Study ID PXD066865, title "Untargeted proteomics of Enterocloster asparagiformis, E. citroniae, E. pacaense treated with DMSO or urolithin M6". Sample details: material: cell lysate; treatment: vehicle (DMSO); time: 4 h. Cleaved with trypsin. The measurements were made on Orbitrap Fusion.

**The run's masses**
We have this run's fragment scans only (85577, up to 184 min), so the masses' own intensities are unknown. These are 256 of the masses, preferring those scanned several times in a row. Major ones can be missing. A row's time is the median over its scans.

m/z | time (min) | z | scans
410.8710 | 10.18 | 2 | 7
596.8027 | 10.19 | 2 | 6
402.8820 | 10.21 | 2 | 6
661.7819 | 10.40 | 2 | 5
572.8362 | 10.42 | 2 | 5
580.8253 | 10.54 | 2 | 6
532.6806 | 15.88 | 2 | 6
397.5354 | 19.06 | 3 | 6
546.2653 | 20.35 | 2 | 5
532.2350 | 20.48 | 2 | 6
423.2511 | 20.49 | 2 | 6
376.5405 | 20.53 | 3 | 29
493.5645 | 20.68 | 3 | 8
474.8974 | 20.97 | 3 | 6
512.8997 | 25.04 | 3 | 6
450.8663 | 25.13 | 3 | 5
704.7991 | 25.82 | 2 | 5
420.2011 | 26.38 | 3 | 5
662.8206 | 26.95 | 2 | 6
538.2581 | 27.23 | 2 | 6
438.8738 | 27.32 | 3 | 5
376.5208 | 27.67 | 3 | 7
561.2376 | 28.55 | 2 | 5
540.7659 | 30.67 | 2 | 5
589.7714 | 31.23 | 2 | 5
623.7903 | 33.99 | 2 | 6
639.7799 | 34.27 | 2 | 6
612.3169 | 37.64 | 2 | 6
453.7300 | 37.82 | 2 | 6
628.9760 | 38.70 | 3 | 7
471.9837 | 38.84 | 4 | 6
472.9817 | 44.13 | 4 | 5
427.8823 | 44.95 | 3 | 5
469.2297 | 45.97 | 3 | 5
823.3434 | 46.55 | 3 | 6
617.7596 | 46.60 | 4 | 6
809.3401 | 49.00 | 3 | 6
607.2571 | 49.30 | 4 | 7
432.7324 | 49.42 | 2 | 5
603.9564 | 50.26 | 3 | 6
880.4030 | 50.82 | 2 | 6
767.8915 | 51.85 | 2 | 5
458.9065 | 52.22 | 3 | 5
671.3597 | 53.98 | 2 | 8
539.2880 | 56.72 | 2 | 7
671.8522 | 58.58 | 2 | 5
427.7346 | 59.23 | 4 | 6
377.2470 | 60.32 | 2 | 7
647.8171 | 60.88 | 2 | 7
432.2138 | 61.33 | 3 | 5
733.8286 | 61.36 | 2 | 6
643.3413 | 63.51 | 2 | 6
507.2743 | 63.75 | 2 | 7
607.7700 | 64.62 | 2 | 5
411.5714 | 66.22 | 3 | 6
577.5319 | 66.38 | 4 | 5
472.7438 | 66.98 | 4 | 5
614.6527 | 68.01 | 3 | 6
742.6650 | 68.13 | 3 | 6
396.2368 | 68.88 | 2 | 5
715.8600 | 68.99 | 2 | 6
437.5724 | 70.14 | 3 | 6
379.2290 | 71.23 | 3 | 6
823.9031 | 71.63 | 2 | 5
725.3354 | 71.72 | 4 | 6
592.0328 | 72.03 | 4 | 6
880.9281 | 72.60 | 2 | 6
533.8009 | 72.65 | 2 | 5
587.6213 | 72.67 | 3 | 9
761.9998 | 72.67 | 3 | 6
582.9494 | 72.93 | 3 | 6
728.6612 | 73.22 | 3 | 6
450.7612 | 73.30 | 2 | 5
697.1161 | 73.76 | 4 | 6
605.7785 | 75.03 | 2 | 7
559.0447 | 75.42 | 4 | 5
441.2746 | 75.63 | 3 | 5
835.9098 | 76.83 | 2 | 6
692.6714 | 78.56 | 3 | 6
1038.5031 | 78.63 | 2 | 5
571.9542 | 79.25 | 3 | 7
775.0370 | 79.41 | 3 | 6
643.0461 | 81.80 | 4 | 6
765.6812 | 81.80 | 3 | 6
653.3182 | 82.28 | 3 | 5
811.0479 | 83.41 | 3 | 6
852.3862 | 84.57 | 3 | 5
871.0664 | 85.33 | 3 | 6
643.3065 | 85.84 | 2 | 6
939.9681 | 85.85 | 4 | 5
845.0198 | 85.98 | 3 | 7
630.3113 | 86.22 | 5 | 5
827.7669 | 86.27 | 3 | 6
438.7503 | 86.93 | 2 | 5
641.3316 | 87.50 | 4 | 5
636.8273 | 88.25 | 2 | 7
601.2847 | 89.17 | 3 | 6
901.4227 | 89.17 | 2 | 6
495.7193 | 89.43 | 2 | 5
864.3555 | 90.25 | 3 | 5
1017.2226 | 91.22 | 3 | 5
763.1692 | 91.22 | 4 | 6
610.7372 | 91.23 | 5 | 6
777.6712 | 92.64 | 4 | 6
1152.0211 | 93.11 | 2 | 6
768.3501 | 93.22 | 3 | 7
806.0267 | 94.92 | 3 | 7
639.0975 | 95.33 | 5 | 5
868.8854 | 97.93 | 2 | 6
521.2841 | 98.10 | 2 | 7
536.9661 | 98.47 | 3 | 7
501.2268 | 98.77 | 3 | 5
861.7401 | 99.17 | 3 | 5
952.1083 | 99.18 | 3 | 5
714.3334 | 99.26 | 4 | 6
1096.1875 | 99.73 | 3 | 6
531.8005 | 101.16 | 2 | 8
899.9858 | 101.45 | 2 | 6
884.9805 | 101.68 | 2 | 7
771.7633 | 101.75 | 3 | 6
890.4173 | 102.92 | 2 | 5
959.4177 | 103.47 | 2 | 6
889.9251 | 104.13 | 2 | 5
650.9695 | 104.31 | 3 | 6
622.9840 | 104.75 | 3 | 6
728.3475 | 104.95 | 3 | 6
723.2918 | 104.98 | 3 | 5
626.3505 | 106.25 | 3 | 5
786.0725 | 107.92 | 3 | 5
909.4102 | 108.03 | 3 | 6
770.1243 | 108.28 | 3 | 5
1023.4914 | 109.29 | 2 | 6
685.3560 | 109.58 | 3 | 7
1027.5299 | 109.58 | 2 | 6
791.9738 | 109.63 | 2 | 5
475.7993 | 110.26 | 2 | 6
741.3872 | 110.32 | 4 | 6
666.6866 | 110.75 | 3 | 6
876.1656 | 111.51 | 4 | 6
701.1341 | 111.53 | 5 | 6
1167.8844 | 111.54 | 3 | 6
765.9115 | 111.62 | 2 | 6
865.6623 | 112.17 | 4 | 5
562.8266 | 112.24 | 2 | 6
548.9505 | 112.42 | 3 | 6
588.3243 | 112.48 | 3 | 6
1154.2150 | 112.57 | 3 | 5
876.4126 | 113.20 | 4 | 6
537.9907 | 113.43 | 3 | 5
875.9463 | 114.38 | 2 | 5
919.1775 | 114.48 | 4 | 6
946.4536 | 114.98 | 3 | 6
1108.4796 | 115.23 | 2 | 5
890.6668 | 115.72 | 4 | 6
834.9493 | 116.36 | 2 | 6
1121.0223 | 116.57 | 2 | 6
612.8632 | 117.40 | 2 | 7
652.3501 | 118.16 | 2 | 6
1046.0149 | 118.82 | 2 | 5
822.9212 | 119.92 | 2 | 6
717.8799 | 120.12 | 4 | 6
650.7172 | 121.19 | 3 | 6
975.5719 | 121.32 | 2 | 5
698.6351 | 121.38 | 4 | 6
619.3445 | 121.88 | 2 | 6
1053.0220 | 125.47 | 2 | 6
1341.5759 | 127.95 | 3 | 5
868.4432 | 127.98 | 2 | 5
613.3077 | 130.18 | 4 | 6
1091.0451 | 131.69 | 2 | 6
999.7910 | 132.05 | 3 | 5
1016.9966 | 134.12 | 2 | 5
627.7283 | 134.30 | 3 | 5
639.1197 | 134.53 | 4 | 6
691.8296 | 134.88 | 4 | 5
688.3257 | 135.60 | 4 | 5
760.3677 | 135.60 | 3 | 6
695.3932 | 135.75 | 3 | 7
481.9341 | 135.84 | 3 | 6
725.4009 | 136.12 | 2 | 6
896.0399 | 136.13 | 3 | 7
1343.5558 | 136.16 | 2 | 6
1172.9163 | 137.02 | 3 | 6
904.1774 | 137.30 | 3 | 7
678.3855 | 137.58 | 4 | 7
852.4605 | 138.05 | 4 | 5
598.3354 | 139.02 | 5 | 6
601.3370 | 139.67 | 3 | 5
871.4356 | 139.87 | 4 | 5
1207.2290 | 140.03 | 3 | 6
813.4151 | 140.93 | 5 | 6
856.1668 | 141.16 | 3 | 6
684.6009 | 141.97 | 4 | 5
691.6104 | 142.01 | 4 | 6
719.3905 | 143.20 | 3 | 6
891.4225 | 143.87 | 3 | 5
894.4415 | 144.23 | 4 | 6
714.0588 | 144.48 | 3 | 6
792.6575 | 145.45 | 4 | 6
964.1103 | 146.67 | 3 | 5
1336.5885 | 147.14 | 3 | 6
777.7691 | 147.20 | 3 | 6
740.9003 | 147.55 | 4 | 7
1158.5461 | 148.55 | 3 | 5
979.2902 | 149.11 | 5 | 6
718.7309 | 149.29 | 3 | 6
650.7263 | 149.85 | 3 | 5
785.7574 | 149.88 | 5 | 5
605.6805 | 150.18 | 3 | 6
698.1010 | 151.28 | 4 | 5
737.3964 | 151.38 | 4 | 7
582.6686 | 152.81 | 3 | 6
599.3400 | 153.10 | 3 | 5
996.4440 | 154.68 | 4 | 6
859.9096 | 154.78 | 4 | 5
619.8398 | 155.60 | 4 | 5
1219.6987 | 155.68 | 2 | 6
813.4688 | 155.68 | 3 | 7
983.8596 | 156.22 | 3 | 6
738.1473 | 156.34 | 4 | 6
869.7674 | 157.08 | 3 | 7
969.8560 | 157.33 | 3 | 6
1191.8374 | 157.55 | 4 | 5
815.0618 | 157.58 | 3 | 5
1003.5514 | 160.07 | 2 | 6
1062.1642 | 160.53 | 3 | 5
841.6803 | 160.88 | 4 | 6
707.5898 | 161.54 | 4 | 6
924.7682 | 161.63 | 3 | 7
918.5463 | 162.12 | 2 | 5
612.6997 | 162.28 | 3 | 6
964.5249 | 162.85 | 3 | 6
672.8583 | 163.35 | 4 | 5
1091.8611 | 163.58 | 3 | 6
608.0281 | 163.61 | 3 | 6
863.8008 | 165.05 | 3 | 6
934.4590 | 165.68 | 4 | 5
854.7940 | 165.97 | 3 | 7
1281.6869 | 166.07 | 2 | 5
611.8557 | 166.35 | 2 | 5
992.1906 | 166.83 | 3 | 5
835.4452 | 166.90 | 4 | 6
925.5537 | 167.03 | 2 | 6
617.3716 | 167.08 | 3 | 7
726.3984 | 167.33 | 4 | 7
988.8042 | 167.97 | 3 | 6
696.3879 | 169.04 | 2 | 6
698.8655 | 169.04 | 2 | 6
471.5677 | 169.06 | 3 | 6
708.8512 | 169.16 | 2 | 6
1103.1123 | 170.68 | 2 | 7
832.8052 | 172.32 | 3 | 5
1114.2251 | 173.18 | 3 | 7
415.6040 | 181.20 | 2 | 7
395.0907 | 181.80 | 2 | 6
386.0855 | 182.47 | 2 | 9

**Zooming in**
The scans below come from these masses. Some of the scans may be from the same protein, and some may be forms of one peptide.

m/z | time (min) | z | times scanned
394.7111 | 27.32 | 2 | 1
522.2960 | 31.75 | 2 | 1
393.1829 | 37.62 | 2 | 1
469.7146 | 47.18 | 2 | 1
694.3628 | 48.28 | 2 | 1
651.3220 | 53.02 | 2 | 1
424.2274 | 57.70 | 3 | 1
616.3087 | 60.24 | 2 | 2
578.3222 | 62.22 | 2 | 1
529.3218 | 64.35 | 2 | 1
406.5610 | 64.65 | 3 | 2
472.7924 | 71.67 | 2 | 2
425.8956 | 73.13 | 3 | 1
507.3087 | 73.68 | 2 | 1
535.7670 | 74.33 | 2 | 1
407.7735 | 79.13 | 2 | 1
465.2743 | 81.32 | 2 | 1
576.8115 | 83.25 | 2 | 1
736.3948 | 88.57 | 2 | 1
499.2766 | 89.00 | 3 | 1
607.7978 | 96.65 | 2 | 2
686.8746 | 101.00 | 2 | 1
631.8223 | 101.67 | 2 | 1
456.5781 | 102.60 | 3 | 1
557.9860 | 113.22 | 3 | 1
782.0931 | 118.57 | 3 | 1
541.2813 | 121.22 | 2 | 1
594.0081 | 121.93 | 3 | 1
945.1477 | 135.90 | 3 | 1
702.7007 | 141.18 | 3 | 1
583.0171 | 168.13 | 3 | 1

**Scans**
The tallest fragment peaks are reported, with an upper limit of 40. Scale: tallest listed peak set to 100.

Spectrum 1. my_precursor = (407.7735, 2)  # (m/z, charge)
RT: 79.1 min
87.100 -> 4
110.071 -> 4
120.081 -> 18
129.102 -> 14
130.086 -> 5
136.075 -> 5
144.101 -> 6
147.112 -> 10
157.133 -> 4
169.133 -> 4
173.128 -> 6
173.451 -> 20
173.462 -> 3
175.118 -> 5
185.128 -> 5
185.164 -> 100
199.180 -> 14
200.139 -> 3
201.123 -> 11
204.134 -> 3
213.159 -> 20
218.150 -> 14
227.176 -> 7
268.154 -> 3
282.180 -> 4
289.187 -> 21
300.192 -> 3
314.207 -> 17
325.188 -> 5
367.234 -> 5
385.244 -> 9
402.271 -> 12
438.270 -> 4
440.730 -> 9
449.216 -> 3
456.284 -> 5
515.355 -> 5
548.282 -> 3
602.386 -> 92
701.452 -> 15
Possible identities:
1. LVSLLAAK [0.99]
Fragment matches: 185.164 = a2 | 602.386 = y6 | 289.187 = y3 | 213.159 = b2 | 314.207 = int SLL | 701.452 = y7 | 218.150 = y2 | 129.102 = y1-H2O | 199.180 = int LL-CO | 402.271 = y4 | 201.123 = y2-NH3 | 147.112 = y1 | 385.244 = y4-NH3 | 227.176 = int LL | 130.086 = y1-NH3 | 515.355 = y5 | 185.128 = int LA | 282.180 = b3-H2O | 157.133 = int LA-CO | 200.139 = y2-H2O | 300.192 = b3

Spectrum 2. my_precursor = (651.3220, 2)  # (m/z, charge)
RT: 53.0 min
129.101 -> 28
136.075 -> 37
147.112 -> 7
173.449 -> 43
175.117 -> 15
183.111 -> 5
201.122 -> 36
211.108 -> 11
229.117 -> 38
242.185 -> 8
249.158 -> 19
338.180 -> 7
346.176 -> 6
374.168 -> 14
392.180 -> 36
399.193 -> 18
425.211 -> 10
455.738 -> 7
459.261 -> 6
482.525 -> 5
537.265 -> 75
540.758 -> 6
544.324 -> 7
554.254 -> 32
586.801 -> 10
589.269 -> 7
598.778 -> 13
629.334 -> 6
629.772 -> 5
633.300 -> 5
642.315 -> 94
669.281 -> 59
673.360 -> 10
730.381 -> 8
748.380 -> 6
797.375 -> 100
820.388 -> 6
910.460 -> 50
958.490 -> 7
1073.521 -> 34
Possible identities:
1. EVYIKDESYR [0.99]
Fragment matches: 797.375 = y6 | 642.315 = p-H2O(2+) | 537.265 = y8(2+) | 669.281 = y5 | 910.460 = y7 | 229.117 = b2 | 136.075 = immonium Y | 392.180 = b3 | 201.122 = a2 | 1073.521 = y8 | 554.254 = y4 | 399.193 = y6(2+) | 175.117 = y1 | 374.168 = b3-H2O | 211.108 = b2-H2O | 586.801 = y9(2+) | 425.211 = y3 | 730.381 = b6-H2O | 242.185 = int IK | 455.738 = y7(2+) | 338.180 = y2 | 748.380 = b6

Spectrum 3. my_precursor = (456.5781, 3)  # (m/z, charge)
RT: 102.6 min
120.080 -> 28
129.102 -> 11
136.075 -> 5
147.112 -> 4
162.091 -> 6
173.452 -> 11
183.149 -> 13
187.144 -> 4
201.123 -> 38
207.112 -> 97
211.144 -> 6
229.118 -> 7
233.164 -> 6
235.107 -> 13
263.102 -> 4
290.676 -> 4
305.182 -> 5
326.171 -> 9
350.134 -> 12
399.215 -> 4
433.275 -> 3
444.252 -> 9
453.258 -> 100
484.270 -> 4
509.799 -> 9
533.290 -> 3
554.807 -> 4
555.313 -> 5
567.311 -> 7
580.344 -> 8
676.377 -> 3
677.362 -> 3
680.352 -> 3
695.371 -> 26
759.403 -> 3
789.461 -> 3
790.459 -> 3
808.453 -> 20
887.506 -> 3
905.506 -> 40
Possible identities:
1. SFDLPLDFKGTK [0.99]
Fragment matches: 453.258 = y8(2+) | 207.112 = a2 | 905.506 = y8 | 201.123 = int DL-CO | 120.080 = immonium F | 695.371 = y6 | 808.453 = y7 | 183.149 = int LP-CO | 235.107 = b2 | 350.134 = b3 | 129.102 = y1-H2O | 444.252 = y8-H2O(2+) | 509.799 = y9(2+) | 326.171 = int DLP | 580.344 = y5 | 229.118 = int DL | 567.311 = y10(2+) | 211.144 = int LP | 305.182 = y3 | 290.676 = y5(2+) | 263.102 = int FD | 147.112 = y1 | 433.275 = y4 | 677.362 = y6-H2O

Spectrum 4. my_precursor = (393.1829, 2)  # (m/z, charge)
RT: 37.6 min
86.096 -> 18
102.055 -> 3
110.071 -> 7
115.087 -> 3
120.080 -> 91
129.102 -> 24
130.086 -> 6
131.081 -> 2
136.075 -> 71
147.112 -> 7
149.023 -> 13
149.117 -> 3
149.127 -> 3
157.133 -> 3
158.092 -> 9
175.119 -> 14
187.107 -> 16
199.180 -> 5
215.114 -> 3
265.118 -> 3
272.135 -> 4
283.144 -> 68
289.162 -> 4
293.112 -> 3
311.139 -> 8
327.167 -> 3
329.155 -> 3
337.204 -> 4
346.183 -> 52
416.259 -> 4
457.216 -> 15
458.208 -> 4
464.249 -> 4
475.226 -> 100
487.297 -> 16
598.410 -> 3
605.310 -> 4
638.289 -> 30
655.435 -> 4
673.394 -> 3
Possible identities:
1. FYEGGGR [0.99]
Fragment matches: 475.226 = y5 | 120.080 = immonium F | 136.075 = immonium Y | 283.144 = a2 | 346.183 = y4 | 638.289 = y6 | 457.216 = y5-H2O | 175.119 = y1 | 158.092 = y1-NH3 | 311.139 = b2 | 289.162 = y3 | 272.135 = y3-NH3 | 265.118 = int YE-CO | 329.155 = y4-NH3 | 293.112 = int YE | 215.114 = y2-NH3 | 102.055 = immonium E

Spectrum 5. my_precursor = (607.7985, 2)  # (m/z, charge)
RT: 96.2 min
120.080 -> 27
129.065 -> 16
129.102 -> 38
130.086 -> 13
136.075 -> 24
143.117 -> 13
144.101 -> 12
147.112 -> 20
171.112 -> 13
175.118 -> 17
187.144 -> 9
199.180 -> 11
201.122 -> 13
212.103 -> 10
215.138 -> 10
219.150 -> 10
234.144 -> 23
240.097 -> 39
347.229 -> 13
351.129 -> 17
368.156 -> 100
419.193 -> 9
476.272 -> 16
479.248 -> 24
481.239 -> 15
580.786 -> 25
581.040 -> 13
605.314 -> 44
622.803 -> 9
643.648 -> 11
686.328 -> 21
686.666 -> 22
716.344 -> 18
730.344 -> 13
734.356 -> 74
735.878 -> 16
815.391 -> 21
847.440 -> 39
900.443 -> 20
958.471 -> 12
Possible identities:
1. (pyro)-QQQLEEELSK [0.99]
Fragment matches: 368.156 = b3 | 734.356 = y6 | 605.314 = y5 | 240.097 = b2 | 847.440 = y7 | 129.102 = y1-H2O | 479.248 = y8-H2O(2+) | 234.144 = y2 | 147.112 = y1 | 716.344 = y6-H2O | 351.129 = b3-NH3 | 476.272 = y4 | 481.239 = b4 | 201.122 = int LS | 347.229 = y3 | 130.086 = y1-NH3 | 958.471 = y8-NH3 | 212.103 = a2

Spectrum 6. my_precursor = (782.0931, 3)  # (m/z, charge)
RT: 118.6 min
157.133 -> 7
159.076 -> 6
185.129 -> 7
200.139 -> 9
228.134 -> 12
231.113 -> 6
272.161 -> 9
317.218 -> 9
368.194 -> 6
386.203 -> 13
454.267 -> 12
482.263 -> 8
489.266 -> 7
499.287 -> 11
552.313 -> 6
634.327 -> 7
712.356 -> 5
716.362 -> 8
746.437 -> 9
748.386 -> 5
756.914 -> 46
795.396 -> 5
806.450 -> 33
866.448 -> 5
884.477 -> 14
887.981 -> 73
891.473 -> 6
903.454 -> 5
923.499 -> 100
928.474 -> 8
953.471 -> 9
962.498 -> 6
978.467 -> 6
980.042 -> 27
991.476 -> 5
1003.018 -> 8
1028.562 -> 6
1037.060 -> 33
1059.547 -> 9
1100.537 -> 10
Possible identities:
1. TGLNLAYVPFRVEPQAVGDAVK [0.90]
Fragment matches: 923.499 = y17(2+) | 887.981 = y16(2+) | 756.914 = y14(2+) | 806.450 = y15(2+) | 1037.060 = y19(2+) | 980.042 = y18(2+) | 884.477 = y9 | 386.203 = b4 | 228.134 = int LN | 499.287 = b5 | 200.139 = int LN-CO | 1059.547 = b10-NH3 | 272.161 = b3 | 317.218 = y3 | 482.263 = b5-NH3 | 716.362 = b7-NH3 | 489.266 = y5 | 157.133 = int LA-CO | 185.129 = int LA | 1028.562 = y19-NH3(2+) | 159.076 = b2 | 368.194 = b4-H2O | 552.313 = b6-H2O

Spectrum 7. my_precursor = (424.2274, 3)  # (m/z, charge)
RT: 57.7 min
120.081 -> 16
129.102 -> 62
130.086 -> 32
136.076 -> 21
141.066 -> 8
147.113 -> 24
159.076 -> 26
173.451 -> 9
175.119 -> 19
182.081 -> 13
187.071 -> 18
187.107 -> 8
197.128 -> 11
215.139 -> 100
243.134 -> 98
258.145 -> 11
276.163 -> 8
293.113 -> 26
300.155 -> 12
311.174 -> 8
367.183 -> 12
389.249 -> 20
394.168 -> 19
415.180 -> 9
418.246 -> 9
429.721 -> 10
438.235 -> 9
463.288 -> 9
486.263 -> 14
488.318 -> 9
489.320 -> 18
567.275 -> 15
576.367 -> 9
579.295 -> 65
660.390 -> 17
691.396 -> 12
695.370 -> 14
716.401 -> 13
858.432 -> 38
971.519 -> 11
Possible identities:
1. IGEIYKEYQK [0.99]
Fragment matches: 579.295 = y9(2+) | 129.102 = y1-H2O | 858.432 = y6 | 130.086 = y1-NH3 | 147.113 = y1 | 136.076 = immonium Y | 567.275 = y4 | 695.370 = y5 | 486.263 = y7(2+) | 300.155 = b3 | 258.145 = y2-NH3 | 971.519 = y7 | 429.721 = y6(2+) | 438.235 = y3

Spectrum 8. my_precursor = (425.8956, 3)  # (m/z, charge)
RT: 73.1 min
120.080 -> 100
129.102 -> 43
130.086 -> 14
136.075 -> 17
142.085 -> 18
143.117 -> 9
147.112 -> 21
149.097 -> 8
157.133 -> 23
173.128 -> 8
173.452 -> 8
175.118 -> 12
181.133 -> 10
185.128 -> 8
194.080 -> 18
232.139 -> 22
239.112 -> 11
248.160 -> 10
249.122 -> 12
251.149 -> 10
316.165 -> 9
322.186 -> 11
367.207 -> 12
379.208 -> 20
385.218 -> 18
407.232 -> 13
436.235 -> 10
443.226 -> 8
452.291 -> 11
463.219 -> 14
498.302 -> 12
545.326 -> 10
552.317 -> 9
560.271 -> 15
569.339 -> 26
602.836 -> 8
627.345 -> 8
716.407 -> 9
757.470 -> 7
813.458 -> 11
Possible identities:
1. K(cm)FEPFAIHTK [0.55]
2. something unlisted [0.45]
Fragment matches: 120.080 = immonium F | 129.102 = y1-H2O | 569.339 = y5 | 157.133 = int AI-CO | 147.112 = y1 | 385.218 = y3 | 560.271 = b4 | 130.086 = y1-NH3 | 463.219 = b3 | 407.232 = y7(2+) | 367.207 = y3-H2O | 498.302 = y4 | 239.112 = int HT | 813.458 = y7 | 322.186 = int AIH | 251.149 = int IH | 248.160 = y2 | 716.407 = y6 | 316.165 = b2-H2O | 552.317 = y5-NH3 | 185.128 = int AI

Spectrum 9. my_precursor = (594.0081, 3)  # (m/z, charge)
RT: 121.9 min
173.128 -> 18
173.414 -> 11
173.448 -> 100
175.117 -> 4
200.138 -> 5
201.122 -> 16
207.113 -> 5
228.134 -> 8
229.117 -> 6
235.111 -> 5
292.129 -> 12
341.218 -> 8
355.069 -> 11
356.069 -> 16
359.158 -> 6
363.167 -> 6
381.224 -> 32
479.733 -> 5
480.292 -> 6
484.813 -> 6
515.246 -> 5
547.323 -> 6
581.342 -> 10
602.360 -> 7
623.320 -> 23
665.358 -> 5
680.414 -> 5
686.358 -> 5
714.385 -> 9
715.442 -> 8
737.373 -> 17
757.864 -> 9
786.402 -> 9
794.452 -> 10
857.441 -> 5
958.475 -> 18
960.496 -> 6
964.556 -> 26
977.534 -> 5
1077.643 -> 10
Possible identities:
1. GAYALNLLGLNVTVPHK [0.99]
Fragment matches: 381.224 = y3 | 964.556 = y9 | 292.129 = b3 | 794.452 = y7 | 581.342 = y5 | 1077.643 = y10 | 341.218 = int LNL | 480.292 = y4 | 363.167 = b4 | 680.414 = y6 | 686.358 = b7-NH3

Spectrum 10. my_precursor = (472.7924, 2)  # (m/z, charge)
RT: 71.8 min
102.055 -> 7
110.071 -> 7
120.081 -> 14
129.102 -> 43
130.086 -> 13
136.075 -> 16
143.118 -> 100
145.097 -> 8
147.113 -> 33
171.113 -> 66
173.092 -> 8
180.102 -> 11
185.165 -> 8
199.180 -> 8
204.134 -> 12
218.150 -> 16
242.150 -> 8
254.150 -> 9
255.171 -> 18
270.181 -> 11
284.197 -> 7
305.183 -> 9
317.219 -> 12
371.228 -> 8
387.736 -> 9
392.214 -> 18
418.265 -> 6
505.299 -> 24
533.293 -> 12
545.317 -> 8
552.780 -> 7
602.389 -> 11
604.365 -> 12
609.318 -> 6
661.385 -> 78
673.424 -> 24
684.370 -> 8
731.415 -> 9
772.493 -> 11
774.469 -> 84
Possible identities:
1. AVLGVISSAK [0.99]
Fragment matches: 143.118 = a2 | 774.469 = y8 | 661.385 = y7 | 171.113 = b2 | 129.102 = y1-H2O | 147.113 = y1 | 505.299 = y5 | 392.214 = y4 | 218.150 = y2 | 130.086 = y1-NH3 | 604.365 = y6 | 270.181 = int VLG | 305.183 = y3 | 387.736 = y8(2+) | 284.197 = b3
Apparently also in the isolation window: ATVAALGLTK, charge 2, m/z 472.79; its peaks: 173.092 = b2 | 418.265 = y4 | 602.389 = y6 | 673.424 = y7 | 772.493 = y8

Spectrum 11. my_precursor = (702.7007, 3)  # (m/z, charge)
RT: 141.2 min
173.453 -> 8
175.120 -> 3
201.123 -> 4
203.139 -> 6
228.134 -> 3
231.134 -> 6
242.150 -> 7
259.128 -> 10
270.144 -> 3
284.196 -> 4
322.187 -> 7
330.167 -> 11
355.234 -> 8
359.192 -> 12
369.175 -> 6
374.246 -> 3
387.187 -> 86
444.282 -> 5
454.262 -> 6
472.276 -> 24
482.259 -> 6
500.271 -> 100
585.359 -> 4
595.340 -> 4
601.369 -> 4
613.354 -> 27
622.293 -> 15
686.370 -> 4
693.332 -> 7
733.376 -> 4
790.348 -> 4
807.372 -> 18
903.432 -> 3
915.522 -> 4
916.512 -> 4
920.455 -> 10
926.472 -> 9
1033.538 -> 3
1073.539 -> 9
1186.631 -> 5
Possible identities:
1. DKLITPEEFLLNAGQDFR [0.90]
Fragment matches: 807.372 = y7 | 622.293 = y5 | 920.455 = y8 | 1073.539 = b9 | 926.472 = b8 | 322.187 = y2 | 693.332 = y6 | 1186.631 = b10 | 790.348 = y7-NH3 | 175.120 = y1 | 903.432 = y8-NH3 | 1033.538 = y9

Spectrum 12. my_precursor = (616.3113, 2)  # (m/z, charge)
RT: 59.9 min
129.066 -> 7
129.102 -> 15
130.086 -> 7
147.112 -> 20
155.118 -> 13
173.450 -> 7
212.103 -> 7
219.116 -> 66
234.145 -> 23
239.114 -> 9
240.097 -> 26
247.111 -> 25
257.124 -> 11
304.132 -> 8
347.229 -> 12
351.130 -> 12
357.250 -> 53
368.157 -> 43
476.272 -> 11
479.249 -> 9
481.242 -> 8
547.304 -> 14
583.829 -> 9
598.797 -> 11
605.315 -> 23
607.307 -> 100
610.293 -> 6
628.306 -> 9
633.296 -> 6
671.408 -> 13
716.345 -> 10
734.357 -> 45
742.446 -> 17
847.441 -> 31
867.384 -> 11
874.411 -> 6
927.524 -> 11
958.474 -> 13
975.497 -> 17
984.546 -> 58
Relative to scan 5, this peptide measures about 17.03 Da heavier. The peaks in common include that scan's y1, y2, y3, y4, y5, y6 and y7. Shifted by that mass: that scan's b2 to 257.124.
Possible identities:
1. QQQLEEELSK [0.99]
Fragment matches: 607.307 = p-H2O(2+) | 734.357 = y6 | 368.157 = b3-NH3 | 847.441 = y7 | 240.097 = b2-NH3 | 234.145 = y2 | 605.315 = y5 | 147.112 = y1 | 975.497 = y8 | 129.102 = y1-H2O | 958.474 = y8-NH3 | 347.229 = y3 | 476.272 = y4 | 867.384 = b7-H2O | 257.124 = b2 | 716.345 = y6-H2O | 479.249 = y8-H2O(2+) | 239.114 = b2-H2O | 481.242 = b4-NH3 | 130.086 = y1-NH3
Apparently also in the isolation window: M(ox)VGGQASNIPLK, charge 2, m/z 615.83; its peaks: 247.111 = b2 | 304.132 = b3 | 357.250 = y3 | 671.408 = y6 | 742.446 = y7 | 874.411 = b9 | 927.524 = y9 | 984.546 = y10

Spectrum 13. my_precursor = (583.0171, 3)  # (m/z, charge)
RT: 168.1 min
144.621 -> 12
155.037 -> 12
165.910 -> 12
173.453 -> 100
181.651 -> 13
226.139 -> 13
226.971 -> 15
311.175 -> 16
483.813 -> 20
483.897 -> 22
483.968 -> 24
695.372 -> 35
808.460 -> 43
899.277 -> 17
Possible identities:
1. LLALGLATSVISTVFNK [0.60]
2. something unlisted [0.40]
Fragment matches: 808.460 = y7 | 695.372 = y6

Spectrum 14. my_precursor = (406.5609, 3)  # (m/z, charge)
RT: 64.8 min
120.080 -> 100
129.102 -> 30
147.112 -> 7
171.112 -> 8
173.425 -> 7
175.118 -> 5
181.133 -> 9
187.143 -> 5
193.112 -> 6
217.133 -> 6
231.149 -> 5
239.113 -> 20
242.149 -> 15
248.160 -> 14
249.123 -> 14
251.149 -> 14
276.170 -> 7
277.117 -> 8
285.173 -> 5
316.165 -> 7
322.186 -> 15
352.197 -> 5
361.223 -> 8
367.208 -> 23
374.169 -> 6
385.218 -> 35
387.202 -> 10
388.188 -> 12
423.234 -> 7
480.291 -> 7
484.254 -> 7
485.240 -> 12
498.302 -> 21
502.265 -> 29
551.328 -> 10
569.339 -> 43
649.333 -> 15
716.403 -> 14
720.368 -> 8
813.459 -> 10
Possible identities:
1. KFEPFAIHTK [0.99]
Fragment matches: 120.080 = immonium F | 569.339 = y5 | 385.218 = y3 | 129.102 = y1-H2O | 502.265 = b4 | 367.208 = y3-H2O | 498.302 = y4 | 239.113 = int HT | 322.186 = int AIH | 649.333 = b5 | 716.403 = y6 | 249.123 = int FE-CO | 251.149 = int IH | 248.160 = y2 | 485.240 = b4-NH3 | 388.188 = b3-NH3 | 387.202 = b3-H2O | 551.328 = y5-H2O | 813.459 = y7 | 720.368 = b6 | 277.117 = int FE | 316.165 = b5-H2O(2+) | 423.234 = int AIHT | 480.291 = y4-H2O | 147.112 = y1 | 276.170 = b2 | 484.254 = b4-H2O | 193.112 = y3(2+) | 374.169 = int FEP | 285.173 = y5(2+) | 352.197 = int IHT

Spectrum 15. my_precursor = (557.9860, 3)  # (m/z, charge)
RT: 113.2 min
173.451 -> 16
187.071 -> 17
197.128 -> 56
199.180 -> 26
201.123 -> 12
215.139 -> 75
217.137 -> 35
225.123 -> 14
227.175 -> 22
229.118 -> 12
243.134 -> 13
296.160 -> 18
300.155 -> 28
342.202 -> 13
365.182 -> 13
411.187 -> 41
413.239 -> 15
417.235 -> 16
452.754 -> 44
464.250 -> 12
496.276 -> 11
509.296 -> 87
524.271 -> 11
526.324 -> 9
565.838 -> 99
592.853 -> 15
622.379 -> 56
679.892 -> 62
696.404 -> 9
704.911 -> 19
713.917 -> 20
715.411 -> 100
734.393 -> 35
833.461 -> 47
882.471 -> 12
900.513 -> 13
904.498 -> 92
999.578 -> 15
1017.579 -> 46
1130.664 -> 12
Possible identities:
1. EIADILLAVNRPYGK [0.99]
Fragment matches: 715.411 = y13(2+) | 565.838 = y10(2+) | 904.498 = y8 | 509.296 = y9(2+) | 215.139 = a2 | 679.892 = y12(2+) | 622.379 = y11(2+) | 833.461 = y7 | 1017.579 = y9 | 452.754 = y8(2+) | 411.187 = b4-H2O | 734.393 = y6 | 300.155 = int IAD | 199.180 = int IL-CO | 227.175 = int IL | 296.160 = b3-H2O | 187.071 = int AD | 417.235 = y7(2+) | 413.239 = int IADI | 225.123 = b2-H2O | 243.134 = b2 | 342.202 = int DIL | 229.118 = int DI | 1130.664 = y10 | 464.250 = y4 | 201.123 = int DI-CO | 524.271 = b5-H2O

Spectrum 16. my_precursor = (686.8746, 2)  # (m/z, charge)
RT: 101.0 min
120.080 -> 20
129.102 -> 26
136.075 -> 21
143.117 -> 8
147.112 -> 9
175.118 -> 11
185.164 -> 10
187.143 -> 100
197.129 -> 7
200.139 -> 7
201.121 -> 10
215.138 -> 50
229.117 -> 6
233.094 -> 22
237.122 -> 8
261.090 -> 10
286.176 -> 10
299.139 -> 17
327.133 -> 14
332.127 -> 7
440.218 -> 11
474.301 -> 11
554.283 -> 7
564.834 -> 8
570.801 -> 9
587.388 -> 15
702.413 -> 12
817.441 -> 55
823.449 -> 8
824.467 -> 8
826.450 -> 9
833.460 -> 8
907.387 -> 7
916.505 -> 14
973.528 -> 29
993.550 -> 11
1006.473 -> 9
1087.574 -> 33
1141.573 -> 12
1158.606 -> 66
Possible identities:
1. TIANGVDDLSVLR [0.99]
Fragment matches: 187.143 = a2 | 1158.606 = y11 | 817.441 = y7 | 215.138 = b2 | 1087.574 = y10 | 973.528 = y9 | 587.388 = y5 | 916.505 = y8 | 1141.573 = y11-NH3 | 702.413 = y6 | 175.118 = y1 | 440.218 = b5-NH3 | 474.301 = y4 | 201.121 = int LS | 286.176 = b3 | 570.801 = y11-H2O(2+) | 197.129 = b2-H2O | 229.117 = int DL

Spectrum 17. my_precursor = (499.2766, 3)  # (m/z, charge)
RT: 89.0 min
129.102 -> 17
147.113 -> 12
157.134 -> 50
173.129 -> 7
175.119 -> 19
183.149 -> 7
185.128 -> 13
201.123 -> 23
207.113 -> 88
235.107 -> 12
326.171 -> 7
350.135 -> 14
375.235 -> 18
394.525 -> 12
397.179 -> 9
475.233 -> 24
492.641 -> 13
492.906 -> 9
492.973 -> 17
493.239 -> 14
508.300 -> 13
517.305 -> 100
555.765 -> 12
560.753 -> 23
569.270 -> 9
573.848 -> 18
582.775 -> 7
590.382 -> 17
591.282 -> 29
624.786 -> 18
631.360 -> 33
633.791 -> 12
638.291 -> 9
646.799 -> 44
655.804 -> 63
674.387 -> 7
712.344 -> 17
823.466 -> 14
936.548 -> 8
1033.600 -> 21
Compared with scan 3, the neutral mass is about 128.10 Da heavier. The peaks in common include that scan's b2, b3 and y1. Shifted by that mass, divided by the ion's charge: scan 3's y6 to 823.466 (y7 here), y7 to 936.548 (y8 here), y8 to 1033.600 (y9 here), y8(2+) to 517.305 (y9(2+) here), y9(2+) to 573.848 (y10(2+) here).
Possible identities:
1. SFDLPLDFKGTKK [0.99]
Fragment matches: 517.305 = y9(2+) | 207.113 = a2 | 631.360 = y11(2+) | 1033.600 = y9 | 573.848 = y10(2+) | 129.102 = y1-H2O | 350.135 = b3 | 823.466 = y7 | 508.300 = y9-H2O(2+) | 235.107 = b2 | 147.113 = y1 | 936.548 = y8 | 326.171 = int DLP

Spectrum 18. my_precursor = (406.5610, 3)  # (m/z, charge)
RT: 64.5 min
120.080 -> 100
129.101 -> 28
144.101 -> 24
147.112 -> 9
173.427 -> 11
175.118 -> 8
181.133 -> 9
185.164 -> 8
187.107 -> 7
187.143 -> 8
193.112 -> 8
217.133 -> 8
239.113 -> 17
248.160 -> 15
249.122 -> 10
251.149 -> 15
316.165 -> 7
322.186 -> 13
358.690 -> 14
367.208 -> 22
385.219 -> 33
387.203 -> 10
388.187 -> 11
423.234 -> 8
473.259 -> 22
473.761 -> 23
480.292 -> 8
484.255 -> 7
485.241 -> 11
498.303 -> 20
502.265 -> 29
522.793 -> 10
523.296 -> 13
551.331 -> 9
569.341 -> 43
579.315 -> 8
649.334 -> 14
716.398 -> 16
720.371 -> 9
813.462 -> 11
Same precursor as scan 14 and at about the same time. Shared peaks include that scan's b6, y1, y2, y3, y3(2+), y4, y5 and y7.
Possible identities:
1. KFEPFAIHTK [0.99]
Fragment matches: 120.080 = immonium F | 569.341 = y5 | 385.219 = y3 | 502.265 = b4 | 129.101 = y1-H2O | 367.208 = y3-H2O | 498.303 = y4 | 239.113 = int HT | 248.160 = y2 | 251.149 = int IH | 649.334 = b5 | 322.186 = int AIH | 485.241 = b4-NH3 | 813.462 = y7 | 388.187 = b3-NH3 | 387.203 = b3-H2O | 147.112 = y1 | 551.331 = y5-H2O | 720.371 = b6 | 193.112 = y3(2+) | 480.292 = y4-H2O | 423.234 = int AIHT | 316.165 = b5-H2O(2+) | 484.255 = b4-H2O

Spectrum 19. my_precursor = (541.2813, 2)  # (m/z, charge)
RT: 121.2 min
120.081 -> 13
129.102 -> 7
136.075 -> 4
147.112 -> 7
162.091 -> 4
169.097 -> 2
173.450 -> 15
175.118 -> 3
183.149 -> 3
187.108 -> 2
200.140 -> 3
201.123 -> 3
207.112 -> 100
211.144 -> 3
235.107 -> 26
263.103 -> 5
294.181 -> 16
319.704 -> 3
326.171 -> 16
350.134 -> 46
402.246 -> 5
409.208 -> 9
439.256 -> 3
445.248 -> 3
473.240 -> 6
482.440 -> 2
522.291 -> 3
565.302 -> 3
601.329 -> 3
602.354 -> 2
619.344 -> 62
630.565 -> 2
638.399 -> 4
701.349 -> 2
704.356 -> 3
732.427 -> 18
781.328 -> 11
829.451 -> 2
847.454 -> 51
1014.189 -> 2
Against scan 3, this peptide measures about 286.16 Da lighter. The peaks in common include scan 3's b2, b3 and y1. Shifted by that mass: that scan's y5 to 294.181 (y2 here), y6 to 409.208 (y3 here), y7 to 522.291 (y4 here), y8 to 619.344 (y5 here).
Possible identities:
1. SFDLPLDFK [0.99]
Fragment matches: 207.112 = a2 | 619.344 = y5 | 847.454 = y7 | 350.134 = b3 | 235.107 = b2 | 732.427 = y6 | 294.181 = y2 | 326.171 = int DLP | 120.081 = immonium F | 409.208 = y3 | 147.112 = y1 | 129.102 = y1-H2O | 473.240 = int FDLP | 263.103 = int FD | 522.291 = y4 | 601.329 = y5-H2O | 439.256 = int DLPL | 183.149 = int LP-CO | 211.144 = int LP | 829.451 = y7-H2O

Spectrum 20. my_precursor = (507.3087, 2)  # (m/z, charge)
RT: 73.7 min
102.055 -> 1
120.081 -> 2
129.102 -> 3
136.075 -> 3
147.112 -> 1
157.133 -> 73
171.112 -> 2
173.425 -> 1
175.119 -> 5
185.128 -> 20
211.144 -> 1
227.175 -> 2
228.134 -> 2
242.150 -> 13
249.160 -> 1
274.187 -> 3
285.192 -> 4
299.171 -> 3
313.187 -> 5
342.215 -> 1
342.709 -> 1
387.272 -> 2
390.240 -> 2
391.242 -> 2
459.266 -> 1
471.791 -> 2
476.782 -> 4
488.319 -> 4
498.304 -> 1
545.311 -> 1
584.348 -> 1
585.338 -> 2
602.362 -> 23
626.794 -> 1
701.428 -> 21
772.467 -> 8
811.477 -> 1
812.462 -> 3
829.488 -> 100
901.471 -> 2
Possible identities:
1. AIGAVNTLVR [0.99]
Fragment matches: 829.488 = y8 | 157.133 = a2 | 602.362 = y5 | 701.428 = y6 | 185.128 = b2 | 242.150 = b3 | 772.467 = y7 | 175.119 = y1 | 313.187 = b4 | 488.319 = y4 | 285.192 = a4 | 812.462 = y8-NH3 | 274.187 = y2 | 387.272 = y3 | 228.134 = int GAV | 471.791 = y9(2+) | 585.338 = y5-NH3 | 171.112 = int IG | 498.304 = p-H2O(2+) | 342.215 = y6-H2O(2+) | 811.477 = y8-H2O | 342.709 = y6-NH3(2+) | 584.348 = y5-H2O

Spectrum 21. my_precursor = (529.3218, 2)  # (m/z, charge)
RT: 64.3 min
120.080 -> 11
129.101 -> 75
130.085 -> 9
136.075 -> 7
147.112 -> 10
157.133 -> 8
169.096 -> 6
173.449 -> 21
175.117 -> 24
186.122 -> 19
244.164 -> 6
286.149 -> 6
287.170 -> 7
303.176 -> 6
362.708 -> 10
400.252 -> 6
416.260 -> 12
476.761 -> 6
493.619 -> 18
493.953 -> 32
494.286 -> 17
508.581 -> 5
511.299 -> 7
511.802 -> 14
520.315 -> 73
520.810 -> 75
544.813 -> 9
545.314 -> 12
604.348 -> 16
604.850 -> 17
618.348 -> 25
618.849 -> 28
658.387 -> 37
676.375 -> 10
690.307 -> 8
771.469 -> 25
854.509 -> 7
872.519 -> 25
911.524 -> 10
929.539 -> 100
Possible identities:
1. KGTLELLQR [0.99]
Fragment matches: 929.539 = y8 | 520.810 = p-NH3(2+) | 520.315 = p-H2O(2+) | 658.387 = y5 | 872.519 = y7 | 771.469 = y6 | 175.117 = y1 | 186.122 = b2 | 416.260 = y3 | 911.524 = y8-H2O | 854.509 = y7-H2O | 287.170 = b3 | 303.176 = y2 | 286.149 = y2-NH3 | 169.096 = b2-NH3 | 400.252 = b4

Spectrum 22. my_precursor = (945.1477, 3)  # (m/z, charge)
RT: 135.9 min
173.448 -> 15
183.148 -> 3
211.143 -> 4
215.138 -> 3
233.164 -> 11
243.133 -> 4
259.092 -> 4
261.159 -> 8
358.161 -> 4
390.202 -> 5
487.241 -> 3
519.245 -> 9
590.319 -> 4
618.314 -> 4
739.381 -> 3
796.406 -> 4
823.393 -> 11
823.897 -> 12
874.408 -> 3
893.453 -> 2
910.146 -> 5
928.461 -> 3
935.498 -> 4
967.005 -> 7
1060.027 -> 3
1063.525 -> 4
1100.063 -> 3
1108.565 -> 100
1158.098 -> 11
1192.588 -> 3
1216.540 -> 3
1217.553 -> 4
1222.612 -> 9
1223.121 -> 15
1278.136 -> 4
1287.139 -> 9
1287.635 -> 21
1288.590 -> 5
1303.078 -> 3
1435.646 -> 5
Possible identities:
1. FLEEVPADLLDEERLEPVLGSYSGR [0.90]
Fragment matches: 1108.565 = y20(2+) | 1287.635 = y23(2+) iso1 | 1223.121 = y22(2+) iso1 | 1158.098 = y21(2+) | 233.164 = a2 | 1287.139 = y23(2+) | 519.245 = b4 | 1222.612 = y22(2+) | 261.159 = b2 | 967.005 = y17(2+) | 390.202 = b3 | 796.406 = y14(2+) | 935.498 = y9 | 618.314 = b5 | 259.092 = int EE | 590.319 = a5 | 358.161 = int EEV | 243.133 = int LE | 1278.136 = y23-H2O(2+) | 215.138 = int LE-CO | 739.381 = y7 | 1060.027 = y19(2+)

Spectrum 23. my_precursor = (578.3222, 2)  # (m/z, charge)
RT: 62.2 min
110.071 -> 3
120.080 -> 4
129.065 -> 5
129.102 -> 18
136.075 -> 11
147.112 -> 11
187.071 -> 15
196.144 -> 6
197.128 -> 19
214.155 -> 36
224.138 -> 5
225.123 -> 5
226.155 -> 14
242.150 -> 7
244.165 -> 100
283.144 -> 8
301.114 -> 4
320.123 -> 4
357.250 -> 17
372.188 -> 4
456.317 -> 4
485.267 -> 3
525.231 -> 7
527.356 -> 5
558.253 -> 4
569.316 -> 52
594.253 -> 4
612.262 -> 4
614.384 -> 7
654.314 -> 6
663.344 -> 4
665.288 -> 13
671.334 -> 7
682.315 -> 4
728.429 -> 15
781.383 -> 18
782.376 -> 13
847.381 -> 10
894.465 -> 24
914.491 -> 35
Possible identities:
1. QIGENSAVIPK [0.99]
Fragment matches: 244.165 = y2 | 569.316 = p-H2O(2+) | 214.155 = a2 | 914.491 = y9 | 894.465 = b9-H2O | 781.383 = b8-H2O | 129.102 = y1-H2O | 357.250 = y3 | 728.429 = y7 | 187.071 = int GE | 226.155 = y2-H2O | 147.112 = y1 | 242.150 = b2 | 614.384 = y6 | 525.231 = b5-NH3 | 224.138 = b2-H2O | 225.123 = b2-NH3 | 527.356 = y5 | 372.188 = int NSAV | 682.315 = b7-H2O | 456.317 = y4 | 612.262 = b6-NH3 | 301.114 = int GEN

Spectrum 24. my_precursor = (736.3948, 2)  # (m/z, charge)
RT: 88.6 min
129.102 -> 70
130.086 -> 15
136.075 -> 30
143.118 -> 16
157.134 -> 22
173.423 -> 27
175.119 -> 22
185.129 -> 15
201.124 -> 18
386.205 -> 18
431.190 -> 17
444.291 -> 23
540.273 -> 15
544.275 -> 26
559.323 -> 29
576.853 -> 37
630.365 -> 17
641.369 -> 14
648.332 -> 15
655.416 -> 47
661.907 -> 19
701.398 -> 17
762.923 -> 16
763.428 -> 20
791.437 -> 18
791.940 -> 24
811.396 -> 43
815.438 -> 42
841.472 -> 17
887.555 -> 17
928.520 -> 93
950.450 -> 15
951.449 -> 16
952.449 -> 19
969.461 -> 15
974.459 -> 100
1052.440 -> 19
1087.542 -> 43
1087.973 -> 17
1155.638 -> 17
Possible identities:
1. STQNILNAAN(deam)GVIR [0.98]
Fragment matches: 928.520 = y9 | 815.438 = y8 | 559.323 = y5 | 544.275 = b5 | 444.291 = y4 | 175.119 = y1 | 701.398 = y7 | 431.190 = b4 | 630.365 = y6 | 1155.638 = y11

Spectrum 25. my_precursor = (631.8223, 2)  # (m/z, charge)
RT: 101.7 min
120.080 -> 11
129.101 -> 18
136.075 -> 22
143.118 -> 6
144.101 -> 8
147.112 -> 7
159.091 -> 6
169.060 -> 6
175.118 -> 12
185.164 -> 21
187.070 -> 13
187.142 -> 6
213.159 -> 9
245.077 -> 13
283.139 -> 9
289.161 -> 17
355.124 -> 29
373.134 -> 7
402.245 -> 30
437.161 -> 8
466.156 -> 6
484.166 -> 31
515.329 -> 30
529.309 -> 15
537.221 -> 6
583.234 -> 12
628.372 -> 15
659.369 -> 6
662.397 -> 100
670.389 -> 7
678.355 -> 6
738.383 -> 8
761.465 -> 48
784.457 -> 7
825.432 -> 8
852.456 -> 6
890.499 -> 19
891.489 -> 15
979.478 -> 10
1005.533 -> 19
Possible identities:
1. EGADEVFLLNR [0.99]
Fragment matches: 662.397 = y5 | 761.465 = y6 | 484.166 = b5-H2O | 515.329 = y4 | 402.245 = y3 | 355.124 = b4-H2O | 890.499 = y7 | 1005.533 = y8 | 289.161 = y2 | 187.070 = b2 | 245.077 = int DE | 175.118 = y1 | 583.234 = b6-H2O | 120.080 = immonium F | 373.134 = b4 | 169.060 = b2-H2O

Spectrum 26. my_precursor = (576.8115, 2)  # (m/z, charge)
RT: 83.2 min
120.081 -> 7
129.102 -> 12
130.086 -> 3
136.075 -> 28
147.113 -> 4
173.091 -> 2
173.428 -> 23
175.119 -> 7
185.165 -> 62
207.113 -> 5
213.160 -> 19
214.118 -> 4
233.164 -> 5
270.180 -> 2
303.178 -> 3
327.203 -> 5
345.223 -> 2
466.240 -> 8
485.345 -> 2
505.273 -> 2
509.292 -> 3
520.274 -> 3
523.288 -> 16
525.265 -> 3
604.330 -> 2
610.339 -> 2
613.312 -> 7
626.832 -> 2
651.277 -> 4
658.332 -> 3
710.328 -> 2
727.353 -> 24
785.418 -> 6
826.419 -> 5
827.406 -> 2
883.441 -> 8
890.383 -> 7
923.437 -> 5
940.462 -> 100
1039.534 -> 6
Possible identities:
1. LVGGVNFYQR [0.99]
Fragment matches: 940.462 = y8 | 185.165 = a2 | 136.075 = immonium Y | 727.353 = y5 | 213.160 = b2 | 523.288 = b6-NH3 | 466.240 = y3 | 883.441 = y7 | 613.312 = y4 | 120.081 = immonium F | 175.119 = y1 | 1039.534 = y9 | 327.203 = b4 | 826.419 = y6 | 923.437 = y8-NH3 | 214.118 = int VN | 520.274 = y9(2+) | 303.178 = y2 | 270.180 = b3 | 710.328 = y5-NH3

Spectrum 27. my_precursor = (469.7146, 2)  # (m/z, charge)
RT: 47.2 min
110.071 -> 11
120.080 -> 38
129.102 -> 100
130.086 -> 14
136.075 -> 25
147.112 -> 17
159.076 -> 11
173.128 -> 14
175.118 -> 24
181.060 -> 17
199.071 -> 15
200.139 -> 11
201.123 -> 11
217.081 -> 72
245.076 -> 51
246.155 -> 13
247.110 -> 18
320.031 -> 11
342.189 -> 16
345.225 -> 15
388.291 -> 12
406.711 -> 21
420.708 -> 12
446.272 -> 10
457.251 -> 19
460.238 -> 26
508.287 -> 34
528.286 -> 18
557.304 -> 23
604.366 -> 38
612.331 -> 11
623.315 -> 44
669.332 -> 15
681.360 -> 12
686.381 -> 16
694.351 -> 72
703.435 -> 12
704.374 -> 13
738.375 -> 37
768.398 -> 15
Possible identities:
1. DEADYVAR [0.99]
Fragment matches: 694.351 = y6 | 217.081 = a2 | 245.076 = b2 | 623.315 = y5 | 508.287 = y4 | 136.075 = immonium Y | 175.118 = y1 | 345.225 = y3 | 246.155 = y2
Apparently also in the isolation window: KAQTQFVTDLKK, charge 3, m/z 469.60; its peaks: 147.112 = y1 | 200.139 = b2 | 388.291 = y3 | 557.304 = b5 | 604.366 = y5 | 703.435 = y6 | 704.374 = b6

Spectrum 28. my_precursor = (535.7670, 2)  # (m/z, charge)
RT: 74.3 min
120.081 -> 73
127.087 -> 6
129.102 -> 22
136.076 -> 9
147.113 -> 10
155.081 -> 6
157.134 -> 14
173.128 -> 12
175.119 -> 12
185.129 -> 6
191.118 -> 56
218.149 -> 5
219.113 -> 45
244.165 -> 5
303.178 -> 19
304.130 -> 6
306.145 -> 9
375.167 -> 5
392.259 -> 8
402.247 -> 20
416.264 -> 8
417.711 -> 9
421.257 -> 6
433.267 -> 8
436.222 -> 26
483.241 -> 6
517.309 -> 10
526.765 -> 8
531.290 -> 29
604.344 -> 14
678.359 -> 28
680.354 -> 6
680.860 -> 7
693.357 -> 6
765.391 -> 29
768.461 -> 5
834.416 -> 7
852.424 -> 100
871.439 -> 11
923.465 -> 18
Possible identities:
1. FASSFEVGAR [0.99]
Fragment matches: 852.424 = y8 | 120.081 = immonium F | 191.118 = a2 | 219.113 = b2 | 531.290 = y5 | 765.391 = y7 | 678.359 = y6 | 402.247 = y4 | 303.178 = y3 | 923.465 = y9 | 175.119 = y1 | 417.711 = y8-H2O(2+) | 306.145 = b3 | 526.765 = p-H2O(2+) | 834.416 = y8-H2O | 375.167 = b4-H2O

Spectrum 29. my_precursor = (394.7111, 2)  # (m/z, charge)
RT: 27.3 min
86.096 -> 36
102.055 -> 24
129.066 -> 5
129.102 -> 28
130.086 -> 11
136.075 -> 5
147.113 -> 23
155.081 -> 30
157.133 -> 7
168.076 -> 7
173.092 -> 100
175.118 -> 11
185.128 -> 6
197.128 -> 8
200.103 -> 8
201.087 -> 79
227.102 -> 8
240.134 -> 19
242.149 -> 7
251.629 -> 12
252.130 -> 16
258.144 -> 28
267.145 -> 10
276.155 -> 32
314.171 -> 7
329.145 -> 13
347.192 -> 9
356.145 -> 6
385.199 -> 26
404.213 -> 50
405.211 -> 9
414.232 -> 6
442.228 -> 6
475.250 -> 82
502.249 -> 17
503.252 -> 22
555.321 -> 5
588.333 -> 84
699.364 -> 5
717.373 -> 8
Possible identities:
1. AEIAGAEK [0.99]
Fragment matches: 173.092 = a2 | 588.333 = y6 | 475.250 = y5 | 201.087 = b2 | 404.213 = y4 | 86.096 = immonium L/I | 276.155 = y2 | 258.144 = y2-H2O | 129.102 = y1-H2O | 102.055 = immonium E | 147.113 = y1 | 329.145 = int AGAE | 130.086 = y1-NH3 | 347.192 = y3 | 200.103 = int AGA | 717.373 = y7 | 242.149 = int IAG | 314.171 = b3 | 157.133 = int IA-CO | 442.228 = b5 | 185.128 = int IA | 414.232 = a5 | 699.364 = y7-H2O | 129.066 = int AG

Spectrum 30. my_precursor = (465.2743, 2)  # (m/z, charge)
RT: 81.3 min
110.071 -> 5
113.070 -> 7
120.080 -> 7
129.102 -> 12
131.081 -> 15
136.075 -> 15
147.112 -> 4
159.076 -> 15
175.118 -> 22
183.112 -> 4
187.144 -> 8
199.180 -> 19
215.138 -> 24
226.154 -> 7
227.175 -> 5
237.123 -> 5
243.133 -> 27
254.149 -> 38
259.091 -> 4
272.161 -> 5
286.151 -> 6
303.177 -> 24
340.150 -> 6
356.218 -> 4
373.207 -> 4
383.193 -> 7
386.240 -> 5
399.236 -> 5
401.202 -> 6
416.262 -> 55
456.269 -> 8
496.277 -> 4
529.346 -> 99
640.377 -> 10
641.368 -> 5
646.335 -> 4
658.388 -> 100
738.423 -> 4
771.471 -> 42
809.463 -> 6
Against scan 21, the neutral mass is about 128.10 Da lighter. Recurring here: scan 21's y1, y2, y3, y5 and y6. Moved by the same mass: that scan's b3 to 159.076 (b2 here), b4 to 272.161 (b3 here).
Possible identities:
1. GTLELLQR [0.99]
Fragment matches: 658.388 = y5 | 529.346 = y4 | 416.262 = y3 | 771.471 = y6 | 254.149 = b3-H2O | 243.133 = int LE | 303.177 = y2 | 215.138 = int TL | 175.118 = y1 | 199.180 = int LL-CO | 131.081 = a2 | 159.076 = b2 | 640.377 = y5-H2O | 187.144 = int TL-CO | 456.269 = p-H2O(2+) | 383.193 = b4-H2O | 401.202 = b4 | 286.151 = y2-NH3 | 227.175 = int LL | 272.161 = b3 | 386.240 = y6(2+) | 399.236 = y3-NH3 | 496.277 = b5-H2O | 356.218 = int LEL | 373.207 = a4

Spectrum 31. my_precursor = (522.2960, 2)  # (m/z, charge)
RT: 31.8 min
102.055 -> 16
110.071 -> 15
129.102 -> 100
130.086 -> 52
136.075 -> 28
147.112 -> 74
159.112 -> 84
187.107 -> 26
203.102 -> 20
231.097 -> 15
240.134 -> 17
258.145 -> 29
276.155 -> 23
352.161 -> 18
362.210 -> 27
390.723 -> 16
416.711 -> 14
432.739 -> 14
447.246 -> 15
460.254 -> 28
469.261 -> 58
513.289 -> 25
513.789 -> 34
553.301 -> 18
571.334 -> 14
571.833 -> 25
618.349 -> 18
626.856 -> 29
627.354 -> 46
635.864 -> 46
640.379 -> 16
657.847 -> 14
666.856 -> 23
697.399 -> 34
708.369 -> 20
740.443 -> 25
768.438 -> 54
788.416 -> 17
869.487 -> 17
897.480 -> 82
Relative to scan 29, the neutral mass is about 255.17 Da heavier. Shared peaks include scan 29's y1 and y2. Shifted by that mass: that scan's b5 to 697.399 (b7 here).
Possible identities:
1. VRAEIAGAEK [0.99]
Fragment matches: 129.102 = y1-H2O | 897.480 = b9 | 147.112 = y1 | 768.438 = b8 | 130.086 = y1-NH3 | 697.399 = b7 | 258.145 = y2-H2O | 513.289 = p-H2O(2+) | 740.443 = a8 | 276.155 = y2 | 869.487 = a9 | 788.416 = y8 | 102.055 = immonium E | 640.379 = b6

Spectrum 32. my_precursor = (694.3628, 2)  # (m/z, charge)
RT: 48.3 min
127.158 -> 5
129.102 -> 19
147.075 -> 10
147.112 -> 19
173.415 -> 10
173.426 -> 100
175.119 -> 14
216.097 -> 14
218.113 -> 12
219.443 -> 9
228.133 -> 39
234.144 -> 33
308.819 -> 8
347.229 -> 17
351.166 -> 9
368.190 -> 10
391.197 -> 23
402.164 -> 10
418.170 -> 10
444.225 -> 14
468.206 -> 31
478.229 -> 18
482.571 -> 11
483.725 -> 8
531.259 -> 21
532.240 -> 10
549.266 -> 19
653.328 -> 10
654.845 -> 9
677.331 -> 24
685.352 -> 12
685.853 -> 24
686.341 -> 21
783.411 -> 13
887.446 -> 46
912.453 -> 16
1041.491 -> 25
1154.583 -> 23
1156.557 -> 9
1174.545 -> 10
Against scan 12, the neutral mass is about 156.10 Da heavier. Shared peaks include that scan's y1, y2 and y3.
Possible identities:
1. RQQQLEEELSK [0.85]
2. something unlisted [0.15]
Fragment matches: 234.144 = y2 | 1041.491 = b8 | 685.853 = p-NH3(2+) | 1154.583 = b9 | 147.112 = y1 | 129.102 = y1-H2O | 347.229 = y3 | 912.453 = b7 | 783.411 = b6 | 685.352 = p-H2O(2+)

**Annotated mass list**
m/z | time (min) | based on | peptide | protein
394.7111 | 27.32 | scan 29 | AEIAGAEK | V-type ATP synthase subunit I (A0AA41FJH9)
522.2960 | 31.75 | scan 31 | VRAEIAGAEK | V-type ATP synthase subunit I (A0AA41FJH9)
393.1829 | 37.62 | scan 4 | FYEGGGR | V-type ATP synthase subunit I (A0AA41FJH9)
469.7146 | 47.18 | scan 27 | DEADYVAR | ATP-dependent DNA helicase (A0ABV2G4J3)
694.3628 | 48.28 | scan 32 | RQQQLEEELSK | V-type ATP synthase subunit I (A0AA41FJH9)
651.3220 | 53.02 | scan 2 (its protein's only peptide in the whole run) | EVYIKDESYR | Diaminopropionate ammonia-lyase family (C0D1T5) (rests on one peptide)
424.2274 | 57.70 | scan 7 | IGEIYKEYQK | ATP-dependent DNA helicase (A0ABV2G4J3)
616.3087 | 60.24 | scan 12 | QQQLEEELSK | V-type ATP synthase subunit I (A0AA41FJH9)
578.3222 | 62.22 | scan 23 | QIGENSAVIPK | a variant or close relative of V-type ATP synthase subunit I (A0AA41FJH9)
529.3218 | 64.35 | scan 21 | KGTLELLQR | V-type ATP synthase subunit I (A0AA41FJH9)
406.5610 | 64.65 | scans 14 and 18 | KFEPFAIHTK | V-type ATP synthase subunit I (A0AA41FJH9)
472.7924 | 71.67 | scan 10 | AVLGVISSAK | ATP-dependent DNA helicase (A0ABV2G4J3)
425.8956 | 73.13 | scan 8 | K(cm)FEPFAIHTK (uncertain) | V-type ATP synthase subunit I (A0AA41FJH9), if the peptide is right
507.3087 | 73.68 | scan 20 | AIGAVNTLVR | aroE
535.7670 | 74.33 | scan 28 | FASSFEVGAR | Single-stranded DNA-binding protein (A0A3E2VFQ6)
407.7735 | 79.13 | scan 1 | LVSLLAAK | ATP-dependent DNA helicase (A0ABV2G4J3)
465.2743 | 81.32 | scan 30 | GTLELLQR | V-type ATP synthase subunit I (A0AA41FJH9)
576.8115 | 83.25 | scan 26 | LVGGVNFYQR | ATP-dependent DNA helicase (A0ABV2G4J3)
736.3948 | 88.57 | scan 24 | STQNILNAAN(deam)GVIR | ATP-dependent DNA helicase (A0ABV2G4J3)
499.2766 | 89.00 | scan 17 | SFDLPLDFKGTKK | V-type ATP synthase subunit I (A0AA41FJH9)
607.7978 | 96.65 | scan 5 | (pyro)-QQQLEEELSK | V-type ATP synthase subunit I (A0AA41FJH9)
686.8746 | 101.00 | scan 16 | TIANGVDDLSVLR | ATP-dependent DNA helicase (A0ABV2G4J3)
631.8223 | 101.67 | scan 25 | EGADEVFLLNR | aroE
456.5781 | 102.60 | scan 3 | SFDLPLDFKGTK | V-type ATP synthase subunit I (A0AA41FJH9)
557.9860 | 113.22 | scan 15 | EIADILLAVNRPYGK | Single-stranded DNA-binding protein (A0A3E2VFQ6)
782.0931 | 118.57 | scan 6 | TGLNLAYVPFRVEPQAVGDAVK | aroE
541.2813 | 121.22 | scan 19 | SFDLPLDFK | V-type ATP synthase subunit I (A0AA41FJH9)
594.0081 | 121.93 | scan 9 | GAYALNLLGLNVTVPHK | aroE
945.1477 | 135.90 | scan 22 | FLEEVPADLLDEERLEPVLGSYSGR | ATP-dependent DNA helicase (A0ABV2G4J3)
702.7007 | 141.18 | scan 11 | DKLITPEEFLLNAGQDFR | ATP-dependent DNA helicase (A0ABV2G4J3)
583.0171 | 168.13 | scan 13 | LLALGLATSVISTVFNK (uncertain) | V-type ATP synthase subunit I (A0AA41FJH9), if the peptide is right

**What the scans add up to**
- Scans 1, 7, 10, 11, 16, 22, 24, 26 and 27: 9 peptides of ATP-dependent DNA helicase (ABID13_004652, A0ABV2G4J3, Enterocloster citroniae). These scans cover residues 138-165, 169-178, 231-238, 284-297, 327-334, 372-381, 393-405 and 628-652 of its 797 residues.
- Scans 3, 4, 5, 12, 14, 17, 18, 19, 21, 23, 29, 30, 31 and 32: 12 peptides of V-type ATP synthase subunit I (GPL26_23845, A0AA41FJH9, Enterocloster citroniae) or of its close relatives. Scans 8 and 13 may belong here too.
- Scans 6, 9, 20 and 25: 4 peptides of Multifunctional fusion protein (aroE, C0D2Z6, [Clostridium] asparagiforme). These scans cover residues 31-69, 85-94 and 144-154 of its 460 residues.
- Scans 15 and 28: 2 peptides of Single-stranded DNA-binding protein (ABID13_000011, A0A3E2VFQ6, Enterocloster citroniae). These scans cover residues 132-146 and 161-170 of its 209 residues.